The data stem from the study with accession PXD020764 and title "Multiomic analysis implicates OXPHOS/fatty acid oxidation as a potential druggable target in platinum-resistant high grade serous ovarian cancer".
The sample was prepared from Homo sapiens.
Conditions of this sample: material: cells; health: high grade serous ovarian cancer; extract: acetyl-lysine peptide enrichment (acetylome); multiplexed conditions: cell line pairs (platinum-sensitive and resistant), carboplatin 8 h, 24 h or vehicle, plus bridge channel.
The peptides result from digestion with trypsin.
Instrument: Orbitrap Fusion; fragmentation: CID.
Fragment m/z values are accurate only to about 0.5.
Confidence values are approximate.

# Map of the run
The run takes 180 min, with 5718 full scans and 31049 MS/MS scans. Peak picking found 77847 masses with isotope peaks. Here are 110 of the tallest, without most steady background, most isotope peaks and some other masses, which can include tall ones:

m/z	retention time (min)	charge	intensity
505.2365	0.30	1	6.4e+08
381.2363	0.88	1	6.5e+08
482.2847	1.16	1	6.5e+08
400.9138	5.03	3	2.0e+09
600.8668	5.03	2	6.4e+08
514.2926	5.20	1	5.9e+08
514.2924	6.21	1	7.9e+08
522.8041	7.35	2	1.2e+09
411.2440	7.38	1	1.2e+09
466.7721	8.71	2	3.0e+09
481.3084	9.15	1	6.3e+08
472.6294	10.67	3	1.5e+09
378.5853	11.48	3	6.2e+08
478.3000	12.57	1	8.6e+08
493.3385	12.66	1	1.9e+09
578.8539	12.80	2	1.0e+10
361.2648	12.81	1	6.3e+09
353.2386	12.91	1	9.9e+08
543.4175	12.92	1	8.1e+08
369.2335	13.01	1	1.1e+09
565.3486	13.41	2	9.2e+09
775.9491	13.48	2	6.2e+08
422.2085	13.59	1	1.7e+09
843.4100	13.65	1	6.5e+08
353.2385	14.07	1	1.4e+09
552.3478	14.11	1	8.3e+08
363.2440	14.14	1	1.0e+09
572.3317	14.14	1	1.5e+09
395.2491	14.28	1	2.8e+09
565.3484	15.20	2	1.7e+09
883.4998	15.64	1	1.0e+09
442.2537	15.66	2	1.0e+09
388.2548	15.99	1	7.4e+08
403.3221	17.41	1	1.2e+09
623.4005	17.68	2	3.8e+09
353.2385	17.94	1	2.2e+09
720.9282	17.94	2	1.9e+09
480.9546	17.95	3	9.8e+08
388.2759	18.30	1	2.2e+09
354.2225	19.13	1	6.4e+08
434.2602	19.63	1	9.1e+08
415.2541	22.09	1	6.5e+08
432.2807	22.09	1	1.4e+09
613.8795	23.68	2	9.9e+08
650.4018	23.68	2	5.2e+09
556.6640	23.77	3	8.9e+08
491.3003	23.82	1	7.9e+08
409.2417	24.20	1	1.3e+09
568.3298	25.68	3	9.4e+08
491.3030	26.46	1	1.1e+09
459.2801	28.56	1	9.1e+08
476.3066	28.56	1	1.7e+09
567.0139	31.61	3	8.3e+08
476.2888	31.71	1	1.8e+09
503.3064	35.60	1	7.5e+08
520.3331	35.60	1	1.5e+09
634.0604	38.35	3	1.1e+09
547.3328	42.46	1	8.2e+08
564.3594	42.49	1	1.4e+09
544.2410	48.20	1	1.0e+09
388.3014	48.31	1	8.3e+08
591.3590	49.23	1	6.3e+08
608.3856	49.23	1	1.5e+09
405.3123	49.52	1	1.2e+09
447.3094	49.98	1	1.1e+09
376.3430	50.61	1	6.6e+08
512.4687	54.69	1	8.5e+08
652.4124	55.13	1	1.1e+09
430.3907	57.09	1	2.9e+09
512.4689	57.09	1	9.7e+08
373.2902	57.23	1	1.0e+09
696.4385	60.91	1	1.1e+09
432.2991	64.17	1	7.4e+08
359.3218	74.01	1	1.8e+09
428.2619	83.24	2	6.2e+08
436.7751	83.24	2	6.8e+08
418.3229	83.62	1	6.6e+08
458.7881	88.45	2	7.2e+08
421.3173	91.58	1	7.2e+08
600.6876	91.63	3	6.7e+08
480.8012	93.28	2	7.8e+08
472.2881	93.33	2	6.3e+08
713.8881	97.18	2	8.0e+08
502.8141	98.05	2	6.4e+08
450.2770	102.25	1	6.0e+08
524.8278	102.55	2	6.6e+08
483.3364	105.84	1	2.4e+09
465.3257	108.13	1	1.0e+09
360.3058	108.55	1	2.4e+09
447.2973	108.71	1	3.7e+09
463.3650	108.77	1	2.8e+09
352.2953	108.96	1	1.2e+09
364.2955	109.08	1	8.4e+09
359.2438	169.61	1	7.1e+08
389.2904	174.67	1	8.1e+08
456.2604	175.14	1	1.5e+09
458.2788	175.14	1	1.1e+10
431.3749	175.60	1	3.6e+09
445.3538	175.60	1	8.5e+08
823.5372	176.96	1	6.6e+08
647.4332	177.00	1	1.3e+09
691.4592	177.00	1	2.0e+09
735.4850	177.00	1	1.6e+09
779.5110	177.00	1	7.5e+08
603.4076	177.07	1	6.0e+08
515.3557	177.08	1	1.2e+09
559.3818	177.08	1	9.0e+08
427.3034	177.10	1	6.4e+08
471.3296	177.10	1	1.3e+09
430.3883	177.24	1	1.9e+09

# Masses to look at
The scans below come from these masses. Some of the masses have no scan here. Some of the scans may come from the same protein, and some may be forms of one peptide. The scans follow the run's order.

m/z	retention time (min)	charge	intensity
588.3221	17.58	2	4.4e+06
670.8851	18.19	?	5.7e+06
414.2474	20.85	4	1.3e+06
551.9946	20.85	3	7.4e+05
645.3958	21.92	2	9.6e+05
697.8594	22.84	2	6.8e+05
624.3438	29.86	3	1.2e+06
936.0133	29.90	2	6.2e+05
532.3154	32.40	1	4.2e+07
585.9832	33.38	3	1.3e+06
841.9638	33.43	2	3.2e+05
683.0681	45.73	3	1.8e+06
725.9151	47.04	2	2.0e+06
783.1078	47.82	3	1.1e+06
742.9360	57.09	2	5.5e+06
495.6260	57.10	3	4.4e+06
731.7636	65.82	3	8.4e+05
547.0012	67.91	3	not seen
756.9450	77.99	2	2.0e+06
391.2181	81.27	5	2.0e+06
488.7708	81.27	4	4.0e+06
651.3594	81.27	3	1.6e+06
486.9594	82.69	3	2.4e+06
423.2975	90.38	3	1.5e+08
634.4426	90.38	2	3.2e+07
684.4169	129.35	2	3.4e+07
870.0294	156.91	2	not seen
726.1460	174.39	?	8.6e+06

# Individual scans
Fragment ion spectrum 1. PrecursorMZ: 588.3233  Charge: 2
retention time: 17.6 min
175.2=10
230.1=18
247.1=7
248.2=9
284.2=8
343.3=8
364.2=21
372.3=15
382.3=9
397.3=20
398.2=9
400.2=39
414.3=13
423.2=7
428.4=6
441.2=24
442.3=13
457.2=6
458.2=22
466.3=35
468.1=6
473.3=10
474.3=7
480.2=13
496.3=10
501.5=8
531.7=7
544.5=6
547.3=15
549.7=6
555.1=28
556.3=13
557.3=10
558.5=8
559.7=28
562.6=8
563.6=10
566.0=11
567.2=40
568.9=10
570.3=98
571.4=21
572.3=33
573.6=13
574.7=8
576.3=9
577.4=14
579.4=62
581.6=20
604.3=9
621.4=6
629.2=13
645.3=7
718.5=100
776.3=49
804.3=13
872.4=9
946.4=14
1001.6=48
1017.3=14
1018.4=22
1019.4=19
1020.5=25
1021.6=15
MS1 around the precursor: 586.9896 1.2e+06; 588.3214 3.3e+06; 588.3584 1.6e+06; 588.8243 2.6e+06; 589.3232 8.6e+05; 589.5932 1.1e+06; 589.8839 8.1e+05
Interpretation: [+229.1629]-K[+42.0106]FGNPGER
Posterior probability: 99%
Peak identities: {"175.2": "y1", "458.2": "y4", "572.3": "y5", "629.2": "y6", "776.3": "y7", "400.2": "b1", "547.3": "b2", "604.3": "b3", "718.5": "b4", "872.4": "b6", "1001.6": "b7", "501.5": "b7^2", "441.2": "y4-NH3", "372.3": "a1", "576.3": "a3", "579.4": "prec-H2O^2"}

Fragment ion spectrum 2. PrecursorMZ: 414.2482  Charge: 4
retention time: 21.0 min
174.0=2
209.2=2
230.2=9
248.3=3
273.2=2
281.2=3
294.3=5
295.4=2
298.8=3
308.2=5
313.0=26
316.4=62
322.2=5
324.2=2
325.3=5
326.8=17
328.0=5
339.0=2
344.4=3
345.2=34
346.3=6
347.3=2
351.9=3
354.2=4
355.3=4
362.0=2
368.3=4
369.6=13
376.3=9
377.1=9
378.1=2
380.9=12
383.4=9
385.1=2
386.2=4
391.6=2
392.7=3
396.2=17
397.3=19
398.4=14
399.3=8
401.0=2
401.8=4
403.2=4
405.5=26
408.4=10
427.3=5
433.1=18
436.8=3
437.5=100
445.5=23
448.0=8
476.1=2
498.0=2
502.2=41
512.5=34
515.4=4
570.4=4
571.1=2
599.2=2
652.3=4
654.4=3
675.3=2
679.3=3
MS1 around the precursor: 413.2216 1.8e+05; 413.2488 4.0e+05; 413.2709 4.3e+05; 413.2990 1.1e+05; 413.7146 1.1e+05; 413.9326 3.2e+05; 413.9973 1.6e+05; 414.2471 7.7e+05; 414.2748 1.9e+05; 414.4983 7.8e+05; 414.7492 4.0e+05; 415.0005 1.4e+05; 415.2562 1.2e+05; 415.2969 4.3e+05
Interpretation: [+229.1629]-DK[+42.0106]HIEEVRK[+229.1629]
Posterior probability: 99%
Peak identities: {"376.3": "y1", "316.4": "y3^2", "380.9": "y4^2", "445.5": "y5^2", "502.2": "y6^2", "437.5": "y8^3", "345.2": "b1", "652.3": "b3", "326.8": "b3^2", "383.4": "b4^2", "512.5": "b6^2"}

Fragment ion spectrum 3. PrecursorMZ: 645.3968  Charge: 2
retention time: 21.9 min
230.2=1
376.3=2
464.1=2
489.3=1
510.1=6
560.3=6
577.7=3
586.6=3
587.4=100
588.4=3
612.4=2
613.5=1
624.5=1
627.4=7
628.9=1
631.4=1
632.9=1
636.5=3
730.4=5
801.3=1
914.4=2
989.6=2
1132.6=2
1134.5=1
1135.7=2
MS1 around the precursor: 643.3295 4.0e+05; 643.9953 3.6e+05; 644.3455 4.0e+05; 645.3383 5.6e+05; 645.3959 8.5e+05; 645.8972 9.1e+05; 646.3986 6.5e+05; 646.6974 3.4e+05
Interpretation: [+229.1629]-ASGDAK[+42.0106]IK[+229.1629]
Posterior probability: 90%
Peak identities: {"376.3": "y1", "489.3": "y2", "730.4": "y4", "560.3": "b4", "631.4": "b5", "636.5": "prec-H2O^2"}

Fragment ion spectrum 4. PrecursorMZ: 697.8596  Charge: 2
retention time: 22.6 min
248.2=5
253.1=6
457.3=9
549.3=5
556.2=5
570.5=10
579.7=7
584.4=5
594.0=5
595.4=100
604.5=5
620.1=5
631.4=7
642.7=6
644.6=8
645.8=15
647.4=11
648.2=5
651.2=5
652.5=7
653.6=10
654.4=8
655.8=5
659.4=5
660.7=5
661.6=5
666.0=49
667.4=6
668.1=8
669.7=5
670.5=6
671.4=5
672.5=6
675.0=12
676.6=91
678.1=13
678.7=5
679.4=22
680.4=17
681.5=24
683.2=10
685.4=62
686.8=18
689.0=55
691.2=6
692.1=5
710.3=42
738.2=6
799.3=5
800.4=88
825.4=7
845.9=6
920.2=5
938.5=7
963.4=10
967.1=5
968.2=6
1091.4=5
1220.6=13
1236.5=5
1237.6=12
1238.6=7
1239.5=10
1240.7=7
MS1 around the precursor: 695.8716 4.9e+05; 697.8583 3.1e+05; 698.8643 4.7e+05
Interpretation: [+229.1629]-GK[+42.0106]LDDYQER
Posterior probability: 99%
Peak identities: {"595.4": "y4", "710.3": "y5", "825.4": "y6", "938.5": "y7", "457.3": "b2", "570.5": "b3", "685.4": "b4", "800.4": "b5", "963.4": "b6", "1220.6": "b8", "667.4": "b4-H2O", "689.0": "prec-H2O^2"}

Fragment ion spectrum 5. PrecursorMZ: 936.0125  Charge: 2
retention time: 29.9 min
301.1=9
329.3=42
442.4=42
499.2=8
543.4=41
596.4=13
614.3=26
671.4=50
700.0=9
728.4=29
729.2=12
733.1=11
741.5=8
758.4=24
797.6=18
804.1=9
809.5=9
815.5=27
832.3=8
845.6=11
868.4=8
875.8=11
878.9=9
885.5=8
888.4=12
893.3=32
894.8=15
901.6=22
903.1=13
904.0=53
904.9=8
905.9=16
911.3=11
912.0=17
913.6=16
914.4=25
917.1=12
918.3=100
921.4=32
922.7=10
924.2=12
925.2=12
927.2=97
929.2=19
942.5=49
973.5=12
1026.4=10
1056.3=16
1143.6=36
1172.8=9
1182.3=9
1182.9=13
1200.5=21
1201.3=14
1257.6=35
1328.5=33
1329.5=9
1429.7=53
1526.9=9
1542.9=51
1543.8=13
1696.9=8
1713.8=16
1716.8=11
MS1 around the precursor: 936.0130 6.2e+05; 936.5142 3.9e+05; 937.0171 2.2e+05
Interpretation: [+229.1629]-VLTANSNPSSPSAAK[+42.0106]R
Posterior probability: 99%
Peak identities: {"671.4": "y6", "758.4": "y7", "845.6": "y8", "942.5": "y9", "1143.6": "y11", "1257.6": "y12", "1328.5": "y13", "1429.7": "y14", "1542.9": "y15", "329.3": "b1", "442.4": "b2", "543.4": "b3", "614.3": "b4", "728.4": "b5", "815.5": "b6", "1200.5": "b10", "1526.9": "b14", "1696.9": "b15", "596.4": "b4-H2O", "797.6": "b6-H2O", "301.1": "a1", "901.6": "a7", "927.2": "prec-H2O^2", "729.2": "b5+i", "1329.5": "y13+i", "1543.8": "y15+i"}

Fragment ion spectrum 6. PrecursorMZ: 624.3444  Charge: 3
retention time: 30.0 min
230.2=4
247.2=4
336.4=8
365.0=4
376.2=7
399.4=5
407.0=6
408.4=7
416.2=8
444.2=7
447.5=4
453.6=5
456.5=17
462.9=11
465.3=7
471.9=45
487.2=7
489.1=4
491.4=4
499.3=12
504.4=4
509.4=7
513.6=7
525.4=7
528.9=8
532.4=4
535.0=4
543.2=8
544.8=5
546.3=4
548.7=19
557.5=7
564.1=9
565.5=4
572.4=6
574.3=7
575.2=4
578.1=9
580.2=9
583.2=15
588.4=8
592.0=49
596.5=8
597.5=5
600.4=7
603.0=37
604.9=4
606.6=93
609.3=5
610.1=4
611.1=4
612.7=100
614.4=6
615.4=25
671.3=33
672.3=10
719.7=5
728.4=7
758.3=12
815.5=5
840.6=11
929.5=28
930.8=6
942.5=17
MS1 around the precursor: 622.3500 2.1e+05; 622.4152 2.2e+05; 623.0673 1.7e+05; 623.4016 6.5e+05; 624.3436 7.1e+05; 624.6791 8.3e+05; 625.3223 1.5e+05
Same neutral mass as scan 5, in a different charge state and at about the same time. The peaks in common include that scan's b3, b4, b5, b6, y6, y7 and y9.
Interpretation: [+229.1629]-VLTANSNPSSPSAAK[+42.0106]R
Posterior probability: 99%
Peak identities: {"416.2": "y3", "487.2": "y4", "574.3": "y5", "671.3": "y6", "336.4": "y6^2", "758.3": "y7", "942.5": "y9", "471.9": "y9^2", "528.9": "y10^2", "572.4": "y11^2", "543.2": "b3", "614.4": "b4", "728.4": "b5", "815.5": "b6", "929.5": "b7", "462.9": "y9-H2O^2", "525.4": "b3-H2O", "592.0": "b10-H2O^2", "672.3": "y6+i"}

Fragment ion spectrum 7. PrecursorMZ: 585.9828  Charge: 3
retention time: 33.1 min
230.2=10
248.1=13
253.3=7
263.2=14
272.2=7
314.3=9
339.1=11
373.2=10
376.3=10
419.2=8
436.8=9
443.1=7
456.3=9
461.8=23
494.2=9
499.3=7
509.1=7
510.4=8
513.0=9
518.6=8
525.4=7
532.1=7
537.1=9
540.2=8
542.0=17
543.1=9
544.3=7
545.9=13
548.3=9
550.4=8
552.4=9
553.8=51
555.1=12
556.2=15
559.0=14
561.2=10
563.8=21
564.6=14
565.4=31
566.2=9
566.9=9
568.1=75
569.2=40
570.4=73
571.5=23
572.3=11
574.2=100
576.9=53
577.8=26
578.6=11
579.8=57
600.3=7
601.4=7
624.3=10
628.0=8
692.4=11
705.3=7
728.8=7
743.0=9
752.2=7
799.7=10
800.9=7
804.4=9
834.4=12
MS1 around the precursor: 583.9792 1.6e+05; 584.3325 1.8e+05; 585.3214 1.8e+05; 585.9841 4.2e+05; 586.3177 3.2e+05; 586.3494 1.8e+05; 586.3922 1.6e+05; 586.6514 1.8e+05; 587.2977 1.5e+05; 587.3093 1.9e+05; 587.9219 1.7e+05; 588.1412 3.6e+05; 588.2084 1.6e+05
Interpretation: [+229.1629]-TFNLEK[+42.0106]QNHTPR
Posterior probability: 95%
Peak identities: {"272.2": "y2", "373.2": "y3", "510.4": "y4", "624.3": "y5", "752.2": "y6", "461.8": "y7^2", "705.3": "b4", "834.4": "b5", "566.9": "b7^2", "692.4": "b9^2", "743.0": "b10^2"}

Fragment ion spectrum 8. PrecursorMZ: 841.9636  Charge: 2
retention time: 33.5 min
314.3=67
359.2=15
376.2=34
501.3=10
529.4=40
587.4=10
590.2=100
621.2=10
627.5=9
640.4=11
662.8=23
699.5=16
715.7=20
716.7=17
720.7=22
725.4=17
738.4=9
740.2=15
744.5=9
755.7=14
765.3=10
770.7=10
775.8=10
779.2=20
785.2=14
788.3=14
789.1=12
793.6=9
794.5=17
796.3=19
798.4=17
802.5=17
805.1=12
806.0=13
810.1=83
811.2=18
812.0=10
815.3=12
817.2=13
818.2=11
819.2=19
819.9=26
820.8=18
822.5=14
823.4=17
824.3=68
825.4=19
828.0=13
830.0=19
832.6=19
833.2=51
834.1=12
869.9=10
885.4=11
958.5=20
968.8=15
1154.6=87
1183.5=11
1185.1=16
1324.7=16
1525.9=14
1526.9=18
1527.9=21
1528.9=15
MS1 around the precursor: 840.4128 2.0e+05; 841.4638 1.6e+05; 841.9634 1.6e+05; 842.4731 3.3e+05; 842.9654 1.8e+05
Interpretation: [+229.1629]-EK[+42.0106]PVC[+57.0215]GTTYK[+229.1629]
Posterior probability: 99%
Peak identities: {"376.2": "y1", "640.4": "y3", "798.4": "y5", "958.5": "y6", "1154.6": "y8", "1324.7": "y9", "662.8": "y9^2", "359.2": "b1", "529.4": "b2", "725.4": "b4", "885.4": "b5", "501.3": "a2", "833.2": "prec-H2O^2"}

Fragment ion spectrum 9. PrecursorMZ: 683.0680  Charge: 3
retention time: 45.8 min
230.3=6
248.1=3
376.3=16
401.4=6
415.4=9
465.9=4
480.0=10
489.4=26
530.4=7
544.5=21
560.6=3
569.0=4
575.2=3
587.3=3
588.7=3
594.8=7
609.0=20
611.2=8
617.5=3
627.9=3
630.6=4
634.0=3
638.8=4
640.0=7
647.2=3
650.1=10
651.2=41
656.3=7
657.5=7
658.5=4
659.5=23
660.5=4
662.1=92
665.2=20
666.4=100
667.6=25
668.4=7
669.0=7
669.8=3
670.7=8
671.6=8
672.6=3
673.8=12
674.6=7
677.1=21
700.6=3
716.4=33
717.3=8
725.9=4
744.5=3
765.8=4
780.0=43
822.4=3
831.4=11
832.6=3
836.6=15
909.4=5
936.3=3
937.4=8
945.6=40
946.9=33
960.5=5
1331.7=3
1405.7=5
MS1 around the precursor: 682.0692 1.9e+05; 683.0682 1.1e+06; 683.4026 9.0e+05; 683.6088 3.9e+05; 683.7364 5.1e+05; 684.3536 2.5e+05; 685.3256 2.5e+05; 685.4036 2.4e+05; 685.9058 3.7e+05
Interpretation: [+229.1629]-K[+229.1629]LEEEEDGK[+42.0106]LK[+229.1629]
Posterior probability: 99%
Peak identities: {"376.3": "y1", "489.4": "y2", "659.5": "y3", "716.4": "y4", "831.4": "y5", "960.5": "y6", "587.3": "b1", "700.6": "b2", "415.4": "b3^2", "480.0": "b4^2", "544.5": "b5^2", "609.0": "b6^2", "1331.7": "b7", "666.4": "b7^2", "780.0": "b9^2", "836.6": "b10^2", "665.2": "y9-H2O^2", "677.1": "prec-H2O^3", "660.5": "y3+i", "717.3": "y4+i", "832.6": "y5+i"}

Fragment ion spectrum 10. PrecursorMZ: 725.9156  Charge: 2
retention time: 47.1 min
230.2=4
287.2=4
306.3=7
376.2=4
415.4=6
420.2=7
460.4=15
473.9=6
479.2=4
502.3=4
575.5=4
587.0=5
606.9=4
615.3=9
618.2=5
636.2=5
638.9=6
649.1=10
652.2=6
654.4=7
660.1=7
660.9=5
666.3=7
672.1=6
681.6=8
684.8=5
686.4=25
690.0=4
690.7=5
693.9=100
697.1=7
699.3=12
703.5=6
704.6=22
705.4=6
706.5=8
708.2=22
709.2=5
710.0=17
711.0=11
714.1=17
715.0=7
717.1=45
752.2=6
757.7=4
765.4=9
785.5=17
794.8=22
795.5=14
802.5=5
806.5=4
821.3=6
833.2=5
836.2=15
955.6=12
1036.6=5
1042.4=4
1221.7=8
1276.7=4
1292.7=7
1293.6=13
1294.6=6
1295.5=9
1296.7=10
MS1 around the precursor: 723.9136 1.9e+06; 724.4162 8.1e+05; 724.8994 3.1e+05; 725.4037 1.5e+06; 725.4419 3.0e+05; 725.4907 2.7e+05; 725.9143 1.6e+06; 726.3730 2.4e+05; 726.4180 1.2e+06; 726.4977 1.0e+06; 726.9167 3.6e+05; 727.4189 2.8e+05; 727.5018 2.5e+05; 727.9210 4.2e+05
Interpretation: [+229.1629]-GQSLAVK[+42.0106]SFSR
Posterior probability: 99%
Peak identities: {"666.3": "y5", "765.4": "y6", "1036.6": "y9", "287.2": "b1", "502.3": "b3", "615.3": "b4", "686.4": "b5", "785.5": "b6", "955.6": "b7", "1276.7": "b10", "479.2": "y4-NH3", "717.1": "prec-H2O^2"}

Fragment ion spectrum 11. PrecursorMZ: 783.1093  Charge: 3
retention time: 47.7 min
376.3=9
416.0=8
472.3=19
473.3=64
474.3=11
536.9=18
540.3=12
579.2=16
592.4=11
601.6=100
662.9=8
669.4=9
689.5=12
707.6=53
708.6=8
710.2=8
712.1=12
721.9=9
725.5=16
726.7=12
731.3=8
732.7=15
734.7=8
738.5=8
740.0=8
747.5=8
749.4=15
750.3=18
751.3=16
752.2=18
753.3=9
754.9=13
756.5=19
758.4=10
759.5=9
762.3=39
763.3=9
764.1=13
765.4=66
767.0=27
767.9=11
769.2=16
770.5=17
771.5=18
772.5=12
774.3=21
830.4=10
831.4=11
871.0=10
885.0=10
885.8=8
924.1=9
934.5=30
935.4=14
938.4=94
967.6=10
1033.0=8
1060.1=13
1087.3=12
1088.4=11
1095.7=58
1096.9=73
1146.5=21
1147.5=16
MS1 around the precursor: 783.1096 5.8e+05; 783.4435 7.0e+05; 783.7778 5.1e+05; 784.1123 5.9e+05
Interpretation: [+229.1629]-GYEK[+42.0106]GQPDEELK[+229.1629]PK[+229.1629]
Posterior probability: 99%
Peak identities: {"376.3": "y1", "473.3": "y2", "830.4": "y3", "416.0": "y3^2", "536.9": "y5^2", "601.6": "y6^2", "707.6": "y8^2", "771.5": "y9^2", "885.0": "y11^2", "579.2": "b3", "749.4": "b4", "934.5": "b6", "1146.5": "b8", "938.4": "b12^2", "731.3": "b4-H2O", "472.3": "y4^2 or y8^3", "474.3": "y2+i", "935.4": "b6+i", "1147.5": "b8+i"}

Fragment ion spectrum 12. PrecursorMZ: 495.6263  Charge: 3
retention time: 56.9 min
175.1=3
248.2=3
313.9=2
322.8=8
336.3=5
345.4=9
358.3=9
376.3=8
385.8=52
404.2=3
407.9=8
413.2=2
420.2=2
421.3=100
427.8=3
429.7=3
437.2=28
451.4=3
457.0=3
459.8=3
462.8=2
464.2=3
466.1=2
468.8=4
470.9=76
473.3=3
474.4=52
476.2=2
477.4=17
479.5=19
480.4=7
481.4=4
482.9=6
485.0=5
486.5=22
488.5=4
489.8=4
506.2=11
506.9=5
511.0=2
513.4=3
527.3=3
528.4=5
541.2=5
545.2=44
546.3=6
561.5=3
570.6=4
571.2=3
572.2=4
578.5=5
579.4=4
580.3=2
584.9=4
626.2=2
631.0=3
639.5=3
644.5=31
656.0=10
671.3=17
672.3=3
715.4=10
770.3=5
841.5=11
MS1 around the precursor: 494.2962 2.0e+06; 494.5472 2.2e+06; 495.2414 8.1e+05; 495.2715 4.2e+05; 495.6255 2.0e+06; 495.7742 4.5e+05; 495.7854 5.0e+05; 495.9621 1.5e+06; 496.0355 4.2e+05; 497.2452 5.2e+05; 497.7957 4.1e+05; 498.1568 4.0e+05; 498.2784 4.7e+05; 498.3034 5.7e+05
Interpretation: [+229.1629]-AEAAVVAVAEK[+42.0106]R
Posterior probability: 99%
Peak identities: {"175.1": "y1", "345.4": "y2", "474.4": "y3", "545.2": "y4", "644.5": "y5", "715.4": "y6", "358.3": "y6^2", "407.9": "y7^2", "572.2": "b4", "671.3": "b5", "385.8": "b6^2", "841.5": "b7", "421.3": "b7^2", "470.9": "b8^2", "506.2": "b9^2", "656.0": "b11^2", "527.3": "y4-H2O", "473.3": "a3", "546.3": "y4+i", "672.3": "b5+i"}

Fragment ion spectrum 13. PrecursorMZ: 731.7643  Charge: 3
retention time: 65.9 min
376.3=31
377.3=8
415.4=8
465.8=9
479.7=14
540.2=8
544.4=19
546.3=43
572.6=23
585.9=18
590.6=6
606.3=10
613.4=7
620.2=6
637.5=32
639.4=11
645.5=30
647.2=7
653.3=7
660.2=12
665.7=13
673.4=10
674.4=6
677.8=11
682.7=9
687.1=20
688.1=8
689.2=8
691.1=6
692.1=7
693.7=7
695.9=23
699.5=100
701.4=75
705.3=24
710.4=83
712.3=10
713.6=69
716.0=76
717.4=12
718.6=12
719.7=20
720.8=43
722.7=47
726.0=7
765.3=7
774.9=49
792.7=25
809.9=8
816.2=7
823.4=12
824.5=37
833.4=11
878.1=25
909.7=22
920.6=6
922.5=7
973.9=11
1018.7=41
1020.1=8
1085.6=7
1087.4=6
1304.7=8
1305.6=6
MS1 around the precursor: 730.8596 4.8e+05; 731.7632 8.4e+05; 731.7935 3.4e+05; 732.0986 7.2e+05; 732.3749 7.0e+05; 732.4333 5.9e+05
Interpretation: [+229.1629]-K[+229.1629]LEEEGEQFVK[+42.0106]K[+229.1629]
Posterior probability: 99%
Peak identities: {"376.3": "y1", "546.3": "y2", "645.5": "y3", "792.7": "y4", "920.6": "y5", "415.4": "b3^2", "544.4": "b5^2", "637.5": "b7^2", "701.4": "b8^2", "774.9": "b9^2", "824.5": "b10^2", "909.7": "b11^2", "682.7": "b2-H2O or y9^2", "726.0": "prec-H2O^3", "377.3": "y1+i"}

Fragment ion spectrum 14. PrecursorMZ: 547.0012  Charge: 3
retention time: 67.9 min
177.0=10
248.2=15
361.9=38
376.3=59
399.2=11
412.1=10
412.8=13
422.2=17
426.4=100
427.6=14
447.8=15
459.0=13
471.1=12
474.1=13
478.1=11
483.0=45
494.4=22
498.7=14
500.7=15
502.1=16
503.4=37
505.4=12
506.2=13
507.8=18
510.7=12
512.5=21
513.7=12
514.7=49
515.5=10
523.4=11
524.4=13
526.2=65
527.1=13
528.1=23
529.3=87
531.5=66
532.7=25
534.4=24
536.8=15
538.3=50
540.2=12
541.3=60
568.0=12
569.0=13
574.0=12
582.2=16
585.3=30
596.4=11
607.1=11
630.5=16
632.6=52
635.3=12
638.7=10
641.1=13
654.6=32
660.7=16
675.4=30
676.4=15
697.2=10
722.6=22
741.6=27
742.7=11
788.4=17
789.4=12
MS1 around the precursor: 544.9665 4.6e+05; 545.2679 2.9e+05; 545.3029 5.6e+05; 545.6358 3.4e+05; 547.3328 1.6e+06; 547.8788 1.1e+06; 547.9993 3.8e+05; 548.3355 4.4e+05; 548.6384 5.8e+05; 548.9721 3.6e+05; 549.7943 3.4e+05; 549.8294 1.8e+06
Interpretation: [+229.1629]-EIIHELEK[+42.0106]K[+229.1629]
Posterior probability: 75%
Peak identities: {"376.3": "y1", "675.4": "y3", "788.4": "y4", "528.1": "y6^2", "641.1": "y8^2", "585.3": "b3", "361.9": "b4^2", "426.4": "b5^2", "483.0": "b6^2", "632.6": "b8^2", "541.3": "prec-H2O^3", "676.4": "y3+i"}

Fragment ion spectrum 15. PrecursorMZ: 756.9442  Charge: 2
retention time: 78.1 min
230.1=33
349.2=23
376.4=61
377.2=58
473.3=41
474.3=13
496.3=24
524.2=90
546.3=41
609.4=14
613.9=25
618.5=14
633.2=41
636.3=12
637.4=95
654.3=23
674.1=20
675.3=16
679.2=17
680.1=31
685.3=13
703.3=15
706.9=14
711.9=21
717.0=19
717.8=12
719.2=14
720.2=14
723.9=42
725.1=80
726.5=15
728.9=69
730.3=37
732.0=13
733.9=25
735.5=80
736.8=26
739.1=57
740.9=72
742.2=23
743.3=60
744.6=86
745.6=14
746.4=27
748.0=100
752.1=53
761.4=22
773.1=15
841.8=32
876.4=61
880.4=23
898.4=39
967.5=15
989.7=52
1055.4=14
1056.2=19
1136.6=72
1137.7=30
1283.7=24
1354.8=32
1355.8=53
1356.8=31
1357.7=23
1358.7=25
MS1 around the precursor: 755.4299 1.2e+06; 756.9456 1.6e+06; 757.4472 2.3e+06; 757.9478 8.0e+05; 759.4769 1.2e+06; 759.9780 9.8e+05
Interpretation: [+229.1629]-FFIDQSK[+42.0106]K[+229.1629]
Posterior probability: 99%
Peak identities: {"376.4": "y1", "546.3": "y2", "761.4": "y4", "876.4": "y5", "989.7": "y6", "1136.6": "y7", "524.2": "b2", "637.4": "b3", "880.4": "b5", "967.5": "b6", "349.2": "a1", "496.3": "a2", "609.4": "a3", "748.0": "prec-H2O^2", "1137.7": "y7+i"}

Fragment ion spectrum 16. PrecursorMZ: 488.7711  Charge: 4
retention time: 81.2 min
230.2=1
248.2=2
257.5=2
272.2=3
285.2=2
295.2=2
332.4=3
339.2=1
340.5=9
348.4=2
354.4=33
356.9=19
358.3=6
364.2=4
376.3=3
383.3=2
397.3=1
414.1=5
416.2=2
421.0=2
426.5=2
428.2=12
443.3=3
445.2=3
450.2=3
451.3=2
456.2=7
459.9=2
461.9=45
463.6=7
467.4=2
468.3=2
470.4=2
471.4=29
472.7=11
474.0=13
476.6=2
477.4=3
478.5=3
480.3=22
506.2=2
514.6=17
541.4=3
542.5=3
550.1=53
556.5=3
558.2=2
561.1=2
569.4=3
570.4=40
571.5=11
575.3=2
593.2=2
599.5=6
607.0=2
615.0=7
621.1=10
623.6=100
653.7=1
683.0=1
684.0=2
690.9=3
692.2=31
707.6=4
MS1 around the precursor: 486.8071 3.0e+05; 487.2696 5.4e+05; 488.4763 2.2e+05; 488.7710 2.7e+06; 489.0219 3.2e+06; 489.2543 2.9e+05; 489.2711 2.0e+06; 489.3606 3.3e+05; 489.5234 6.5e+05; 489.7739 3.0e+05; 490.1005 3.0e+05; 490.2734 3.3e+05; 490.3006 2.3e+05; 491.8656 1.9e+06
Interpretation: [+229.1629]-QLVHFAWEHFRPR
Posterior probability: 99%
Peak identities: {"272.2": "y2", "428.2": "y3", "356.9": "y5^2", "514.6": "y7^2", "550.1": "y8^2", "623.6": "y9^2", "692.2": "y10^2", "461.9": "y10^3", "358.3": "b1", "471.4": "b2", "570.4": "b3", "707.6": "b4", "354.4": "b4^2", "556.5": "b7^2", "621.1": "b8^2", "443.3": "a2", "542.5": "a3", "571.5": "b3+i"}

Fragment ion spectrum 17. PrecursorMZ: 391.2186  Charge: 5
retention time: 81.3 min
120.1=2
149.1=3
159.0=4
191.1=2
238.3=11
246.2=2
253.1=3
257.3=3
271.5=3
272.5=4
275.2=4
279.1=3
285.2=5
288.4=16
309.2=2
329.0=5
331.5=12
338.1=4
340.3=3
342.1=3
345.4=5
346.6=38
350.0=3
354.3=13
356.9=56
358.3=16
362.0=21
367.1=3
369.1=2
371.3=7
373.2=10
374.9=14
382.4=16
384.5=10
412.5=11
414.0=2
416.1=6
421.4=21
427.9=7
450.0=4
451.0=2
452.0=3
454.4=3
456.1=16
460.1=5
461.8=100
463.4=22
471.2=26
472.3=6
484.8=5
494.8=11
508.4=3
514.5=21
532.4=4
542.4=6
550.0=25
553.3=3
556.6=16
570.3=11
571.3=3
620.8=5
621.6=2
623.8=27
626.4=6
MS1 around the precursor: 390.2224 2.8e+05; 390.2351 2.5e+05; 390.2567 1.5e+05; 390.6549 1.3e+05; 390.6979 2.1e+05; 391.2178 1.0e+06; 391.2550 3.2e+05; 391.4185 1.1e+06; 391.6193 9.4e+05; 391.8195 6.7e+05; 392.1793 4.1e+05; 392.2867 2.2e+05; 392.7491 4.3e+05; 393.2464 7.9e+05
Same neutral mass as scan 16, at another charge and at about the same time. The peaks in common include that scan's b3, b4^2, b7^2, y5^2, y7^2, y8^2, y9^2 and y10^3.
Interpretation: [+229.1629]-QLVHFAWEHFRPR
Posterior probability: 99%
Peak identities: {"288.4": "y4^2", "356.9": "y5^2", "421.4": "y6^2", "514.5": "y7^2", "550.0": "y8^2", "623.8": "y9^2", "461.8": "y10^3", "494.8": "y11^3", "358.3": "b1", "471.2": "b2", "570.3": "b3", "354.3": "b4^2", "463.4": "b6^2", "556.6": "b7^2", "542.4": "a3", "120.1": "imm(F)", "159.0": "imm(W)", "472.3": "b2+i", "571.3": "b3+i"}

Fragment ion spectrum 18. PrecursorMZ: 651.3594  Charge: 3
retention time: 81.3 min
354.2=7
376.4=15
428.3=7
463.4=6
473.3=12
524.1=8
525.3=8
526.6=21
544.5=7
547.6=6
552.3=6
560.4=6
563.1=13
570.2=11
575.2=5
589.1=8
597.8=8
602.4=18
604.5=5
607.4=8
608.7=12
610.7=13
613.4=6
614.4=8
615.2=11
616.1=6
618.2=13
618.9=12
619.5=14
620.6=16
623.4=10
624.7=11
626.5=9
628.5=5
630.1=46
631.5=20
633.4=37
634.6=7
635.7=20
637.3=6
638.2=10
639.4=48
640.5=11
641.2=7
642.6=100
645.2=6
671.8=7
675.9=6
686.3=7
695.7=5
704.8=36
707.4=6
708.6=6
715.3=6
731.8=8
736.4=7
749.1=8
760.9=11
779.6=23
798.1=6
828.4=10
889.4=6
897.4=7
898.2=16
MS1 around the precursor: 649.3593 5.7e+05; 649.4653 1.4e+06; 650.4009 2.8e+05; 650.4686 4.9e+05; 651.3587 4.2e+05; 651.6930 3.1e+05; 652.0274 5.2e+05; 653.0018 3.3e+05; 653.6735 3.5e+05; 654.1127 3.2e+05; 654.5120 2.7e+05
Same neutral mass as scan 17, at another charge and at about the same time. Shared peaks include that scan's b3, b6^2 and y9^2.
Interpretation: [+229.1629]-QLVHFAWEHFRPR
Posterior probability: 90%
Peak identities: {"428.3": "y3", "575.2": "y4", "623.4": "y9^2", "798.1": "y12^2", "570.2": "b3", "707.4": "b4", "463.4": "b6^2", "552.3": "b3-H2O"}

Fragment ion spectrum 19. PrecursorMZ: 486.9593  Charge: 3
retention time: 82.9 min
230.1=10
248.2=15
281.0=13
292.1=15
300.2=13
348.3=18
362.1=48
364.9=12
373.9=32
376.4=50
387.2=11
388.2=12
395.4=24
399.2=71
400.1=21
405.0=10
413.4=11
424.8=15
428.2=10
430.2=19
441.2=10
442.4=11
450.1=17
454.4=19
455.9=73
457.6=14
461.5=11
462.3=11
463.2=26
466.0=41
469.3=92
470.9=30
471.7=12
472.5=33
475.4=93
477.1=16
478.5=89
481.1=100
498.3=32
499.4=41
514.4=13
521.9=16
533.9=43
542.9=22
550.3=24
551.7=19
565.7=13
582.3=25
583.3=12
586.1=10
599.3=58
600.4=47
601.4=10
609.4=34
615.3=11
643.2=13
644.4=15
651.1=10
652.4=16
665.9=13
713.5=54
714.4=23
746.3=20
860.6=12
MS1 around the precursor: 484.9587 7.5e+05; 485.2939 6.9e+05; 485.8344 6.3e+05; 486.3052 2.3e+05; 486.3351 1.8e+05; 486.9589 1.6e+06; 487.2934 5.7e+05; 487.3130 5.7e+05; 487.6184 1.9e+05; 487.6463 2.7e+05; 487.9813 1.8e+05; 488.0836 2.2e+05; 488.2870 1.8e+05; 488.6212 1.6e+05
Interpretation: [+229.1629]-VGITLFTVSHR
Posterior probability: 99%
Peak identities: {"399.2": "y3", "498.3": "y4", "599.3": "y5", "300.2": "y5^2", "746.3": "y6", "373.9": "y6^2", "430.2": "y7^2", "499.4": "b3", "713.5": "b5", "400.1": "y3+i", "714.4": "b5+i"}

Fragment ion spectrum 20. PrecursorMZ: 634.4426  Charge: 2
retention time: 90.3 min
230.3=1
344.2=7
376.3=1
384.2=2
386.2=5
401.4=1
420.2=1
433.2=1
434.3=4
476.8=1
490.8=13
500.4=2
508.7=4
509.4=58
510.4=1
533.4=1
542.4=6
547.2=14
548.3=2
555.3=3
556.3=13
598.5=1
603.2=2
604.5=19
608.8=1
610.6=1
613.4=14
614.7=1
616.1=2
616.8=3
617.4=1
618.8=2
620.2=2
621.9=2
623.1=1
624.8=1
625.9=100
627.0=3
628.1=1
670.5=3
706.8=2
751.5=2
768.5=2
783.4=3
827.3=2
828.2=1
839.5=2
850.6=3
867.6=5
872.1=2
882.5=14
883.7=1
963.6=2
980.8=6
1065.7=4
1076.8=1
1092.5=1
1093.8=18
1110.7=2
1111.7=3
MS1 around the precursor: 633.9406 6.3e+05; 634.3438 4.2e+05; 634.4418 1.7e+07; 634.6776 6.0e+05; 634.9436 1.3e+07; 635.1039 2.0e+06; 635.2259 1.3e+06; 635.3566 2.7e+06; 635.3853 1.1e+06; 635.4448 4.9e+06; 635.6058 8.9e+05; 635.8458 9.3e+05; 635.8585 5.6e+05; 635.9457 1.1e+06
Interpretation: [+229.1629]-RVLGLVLLR
Posterior probability: 99%
Peak identities: {"613.4": "y5", "670.5": "y6", "882.5": "y8", "386.2": "b1", "768.5": "b5", "867.6": "b6", "434.3": "b6^2", "980.8": "b7", "490.8": "b7^2", "1093.8": "b8", "547.2": "b8^2", "850.6": "b6-NH3", "963.6": "b7-NH3", "1065.7": "a8", "625.9": "prec-H2O^2", "883.7": "y8+i"}

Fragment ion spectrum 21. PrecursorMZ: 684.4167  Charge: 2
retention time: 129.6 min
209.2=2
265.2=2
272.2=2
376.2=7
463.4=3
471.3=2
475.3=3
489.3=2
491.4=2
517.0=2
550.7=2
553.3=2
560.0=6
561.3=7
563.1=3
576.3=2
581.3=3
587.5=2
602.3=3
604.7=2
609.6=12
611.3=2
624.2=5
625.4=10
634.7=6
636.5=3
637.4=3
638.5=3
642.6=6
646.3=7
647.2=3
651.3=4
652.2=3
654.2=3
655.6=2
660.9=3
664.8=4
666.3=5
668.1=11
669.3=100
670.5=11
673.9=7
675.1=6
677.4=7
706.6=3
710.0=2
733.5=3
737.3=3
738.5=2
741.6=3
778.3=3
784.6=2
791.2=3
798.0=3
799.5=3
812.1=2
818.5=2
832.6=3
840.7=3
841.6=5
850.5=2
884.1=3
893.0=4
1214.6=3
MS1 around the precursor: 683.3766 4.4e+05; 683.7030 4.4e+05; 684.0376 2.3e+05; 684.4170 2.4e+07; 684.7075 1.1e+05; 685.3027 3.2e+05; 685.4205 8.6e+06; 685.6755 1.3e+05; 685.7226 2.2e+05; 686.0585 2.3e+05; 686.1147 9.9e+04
Interpretation: no peptide assigned

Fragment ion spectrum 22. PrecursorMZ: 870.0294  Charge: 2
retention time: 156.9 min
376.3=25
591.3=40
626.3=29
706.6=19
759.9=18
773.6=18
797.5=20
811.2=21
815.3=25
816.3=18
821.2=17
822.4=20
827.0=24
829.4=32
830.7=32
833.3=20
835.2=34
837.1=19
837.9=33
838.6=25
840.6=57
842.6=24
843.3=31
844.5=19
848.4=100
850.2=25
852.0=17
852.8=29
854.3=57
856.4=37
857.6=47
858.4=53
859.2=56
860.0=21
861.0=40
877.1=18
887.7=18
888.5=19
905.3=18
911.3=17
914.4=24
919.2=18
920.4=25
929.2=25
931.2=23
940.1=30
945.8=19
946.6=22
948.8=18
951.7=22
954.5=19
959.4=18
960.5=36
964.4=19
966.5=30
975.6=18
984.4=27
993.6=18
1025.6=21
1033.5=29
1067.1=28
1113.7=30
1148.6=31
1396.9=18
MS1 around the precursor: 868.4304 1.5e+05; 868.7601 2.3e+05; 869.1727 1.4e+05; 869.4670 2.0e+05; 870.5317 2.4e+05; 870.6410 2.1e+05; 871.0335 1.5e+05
Interpretation: [+229.1629]-LIK[+42.0106]FFIDQSK[+229.1629]
Posterior probability: 90%
Peak identities: {"376.3": "y1", "591.3": "y3", "966.5": "y6", "1396.9": "y9", "626.3": "b3", "920.4": "b5", "1033.5": "b6", "1148.6": "b7", "861.0": "prec-H2O^2"}

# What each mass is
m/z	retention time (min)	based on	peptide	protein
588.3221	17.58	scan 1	[+229.1629]-K[+42.0106]FGNPGER	DDX17
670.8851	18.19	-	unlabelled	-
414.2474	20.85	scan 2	[+229.1629]-DK[+42.0106]HIEEVRK[+229.1629]	STMN1
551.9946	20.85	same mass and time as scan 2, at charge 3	[+229.1629]-DK[+42.0106]HIEEVRK[+229.1629]	STMN1
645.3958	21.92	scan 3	[+229.1629]-ASGDAK[+42.0106]IK[+229.1629]	TOP1
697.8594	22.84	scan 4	[+229.1629]-GK[+42.0106]LDDYQER	CAPRIN1
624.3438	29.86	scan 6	[+229.1629]-VLTANSNPSSPSAAK[+42.0106]R	MRGBP
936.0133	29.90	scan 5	[+229.1629]-VLTANSNPSSPSAAK[+42.0106]R	MRGBP
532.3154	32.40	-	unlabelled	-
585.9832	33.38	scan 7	[+229.1629]-TFNLEK[+42.0106]QNHTPR	NONO
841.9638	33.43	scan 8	[+229.1629]-EK[+42.0106]PVC[+57.0215]GTTYK[+229.1629]	CAPRIN1
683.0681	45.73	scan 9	[+229.1629]-K[+229.1629]LEEEEDGK[+42.0106]LK[+229.1629]	TOP1
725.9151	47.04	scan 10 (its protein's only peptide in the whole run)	[+229.1629]-GQSLAVK[+42.0106]SFSR	BANP (rests on one peptide)
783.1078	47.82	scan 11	[+229.1629]-GYEK[+42.0106]GQPDEELK[+229.1629]PK[+229.1629]	YARS1
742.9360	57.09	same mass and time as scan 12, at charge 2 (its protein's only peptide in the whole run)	[+229.1629]-AEAAVVAVAEK[+42.0106]R	SELENOH (rests on one peptide)
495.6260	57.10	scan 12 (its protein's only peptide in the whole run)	[+229.1629]-AEAAVVAVAEK[+42.0106]R	SELENOH (rests on one peptide)
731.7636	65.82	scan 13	[+229.1629]-K[+229.1629]LEEEGEQFVK[+42.0106]K[+229.1629]	SCP2
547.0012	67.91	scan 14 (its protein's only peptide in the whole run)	[+229.1629]-EIIHELEK[+42.0106]K[+229.1629] (uncertain)	BAIAP2L1, if the peptide is right (rests on one peptide)
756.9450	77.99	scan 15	[+229.1629]-FFIDQSK[+42.0106]K[+229.1629]	TRAP1
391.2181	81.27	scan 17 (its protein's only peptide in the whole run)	[+229.1629]-QLVHFAWEHFRPR	OGFR (rests on one peptide)
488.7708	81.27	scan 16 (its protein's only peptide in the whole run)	[+229.1629]-QLVHFAWEHFRPR	OGFR (rests on one peptide)
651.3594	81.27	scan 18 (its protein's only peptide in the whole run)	[+229.1629]-QLVHFAWEHFRPR	OGFR (rests on one peptide)
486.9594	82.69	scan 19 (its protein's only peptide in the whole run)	[+229.1629]-VGITLFTVSHR	ABCD3 (rests on one peptide)
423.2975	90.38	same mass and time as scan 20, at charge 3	[+229.1629]-RVLGLVLLR	SNRPB (or a close relative)
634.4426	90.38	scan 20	[+229.1629]-RVLGLVLLR	SNRPB (or a close relative)
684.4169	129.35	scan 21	unlabelled	-
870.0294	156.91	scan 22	[+229.1629]-LIK[+42.0106]FFIDQSK[+229.1629]	TRAP1
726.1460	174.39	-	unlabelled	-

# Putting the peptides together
- Scans 3 and 9: 2 peptides of DNA topoisomerase 1 (TOP1, P11387). These scans cover residues 96-103 and 164-174 of its 765 residues.
- Scans 4 and 8: 2 peptides of Caprin-1 (CAPRIN1, Q14444). These scans cover residues 73-81 and 222-231 of its 709 residues.
- Scans 15 and 22: 2 peptides of Heat shock protein 75 kDa, mitochondrial (TRAP1, Q12931). These scans cover residues 422-432 of its 704 residues.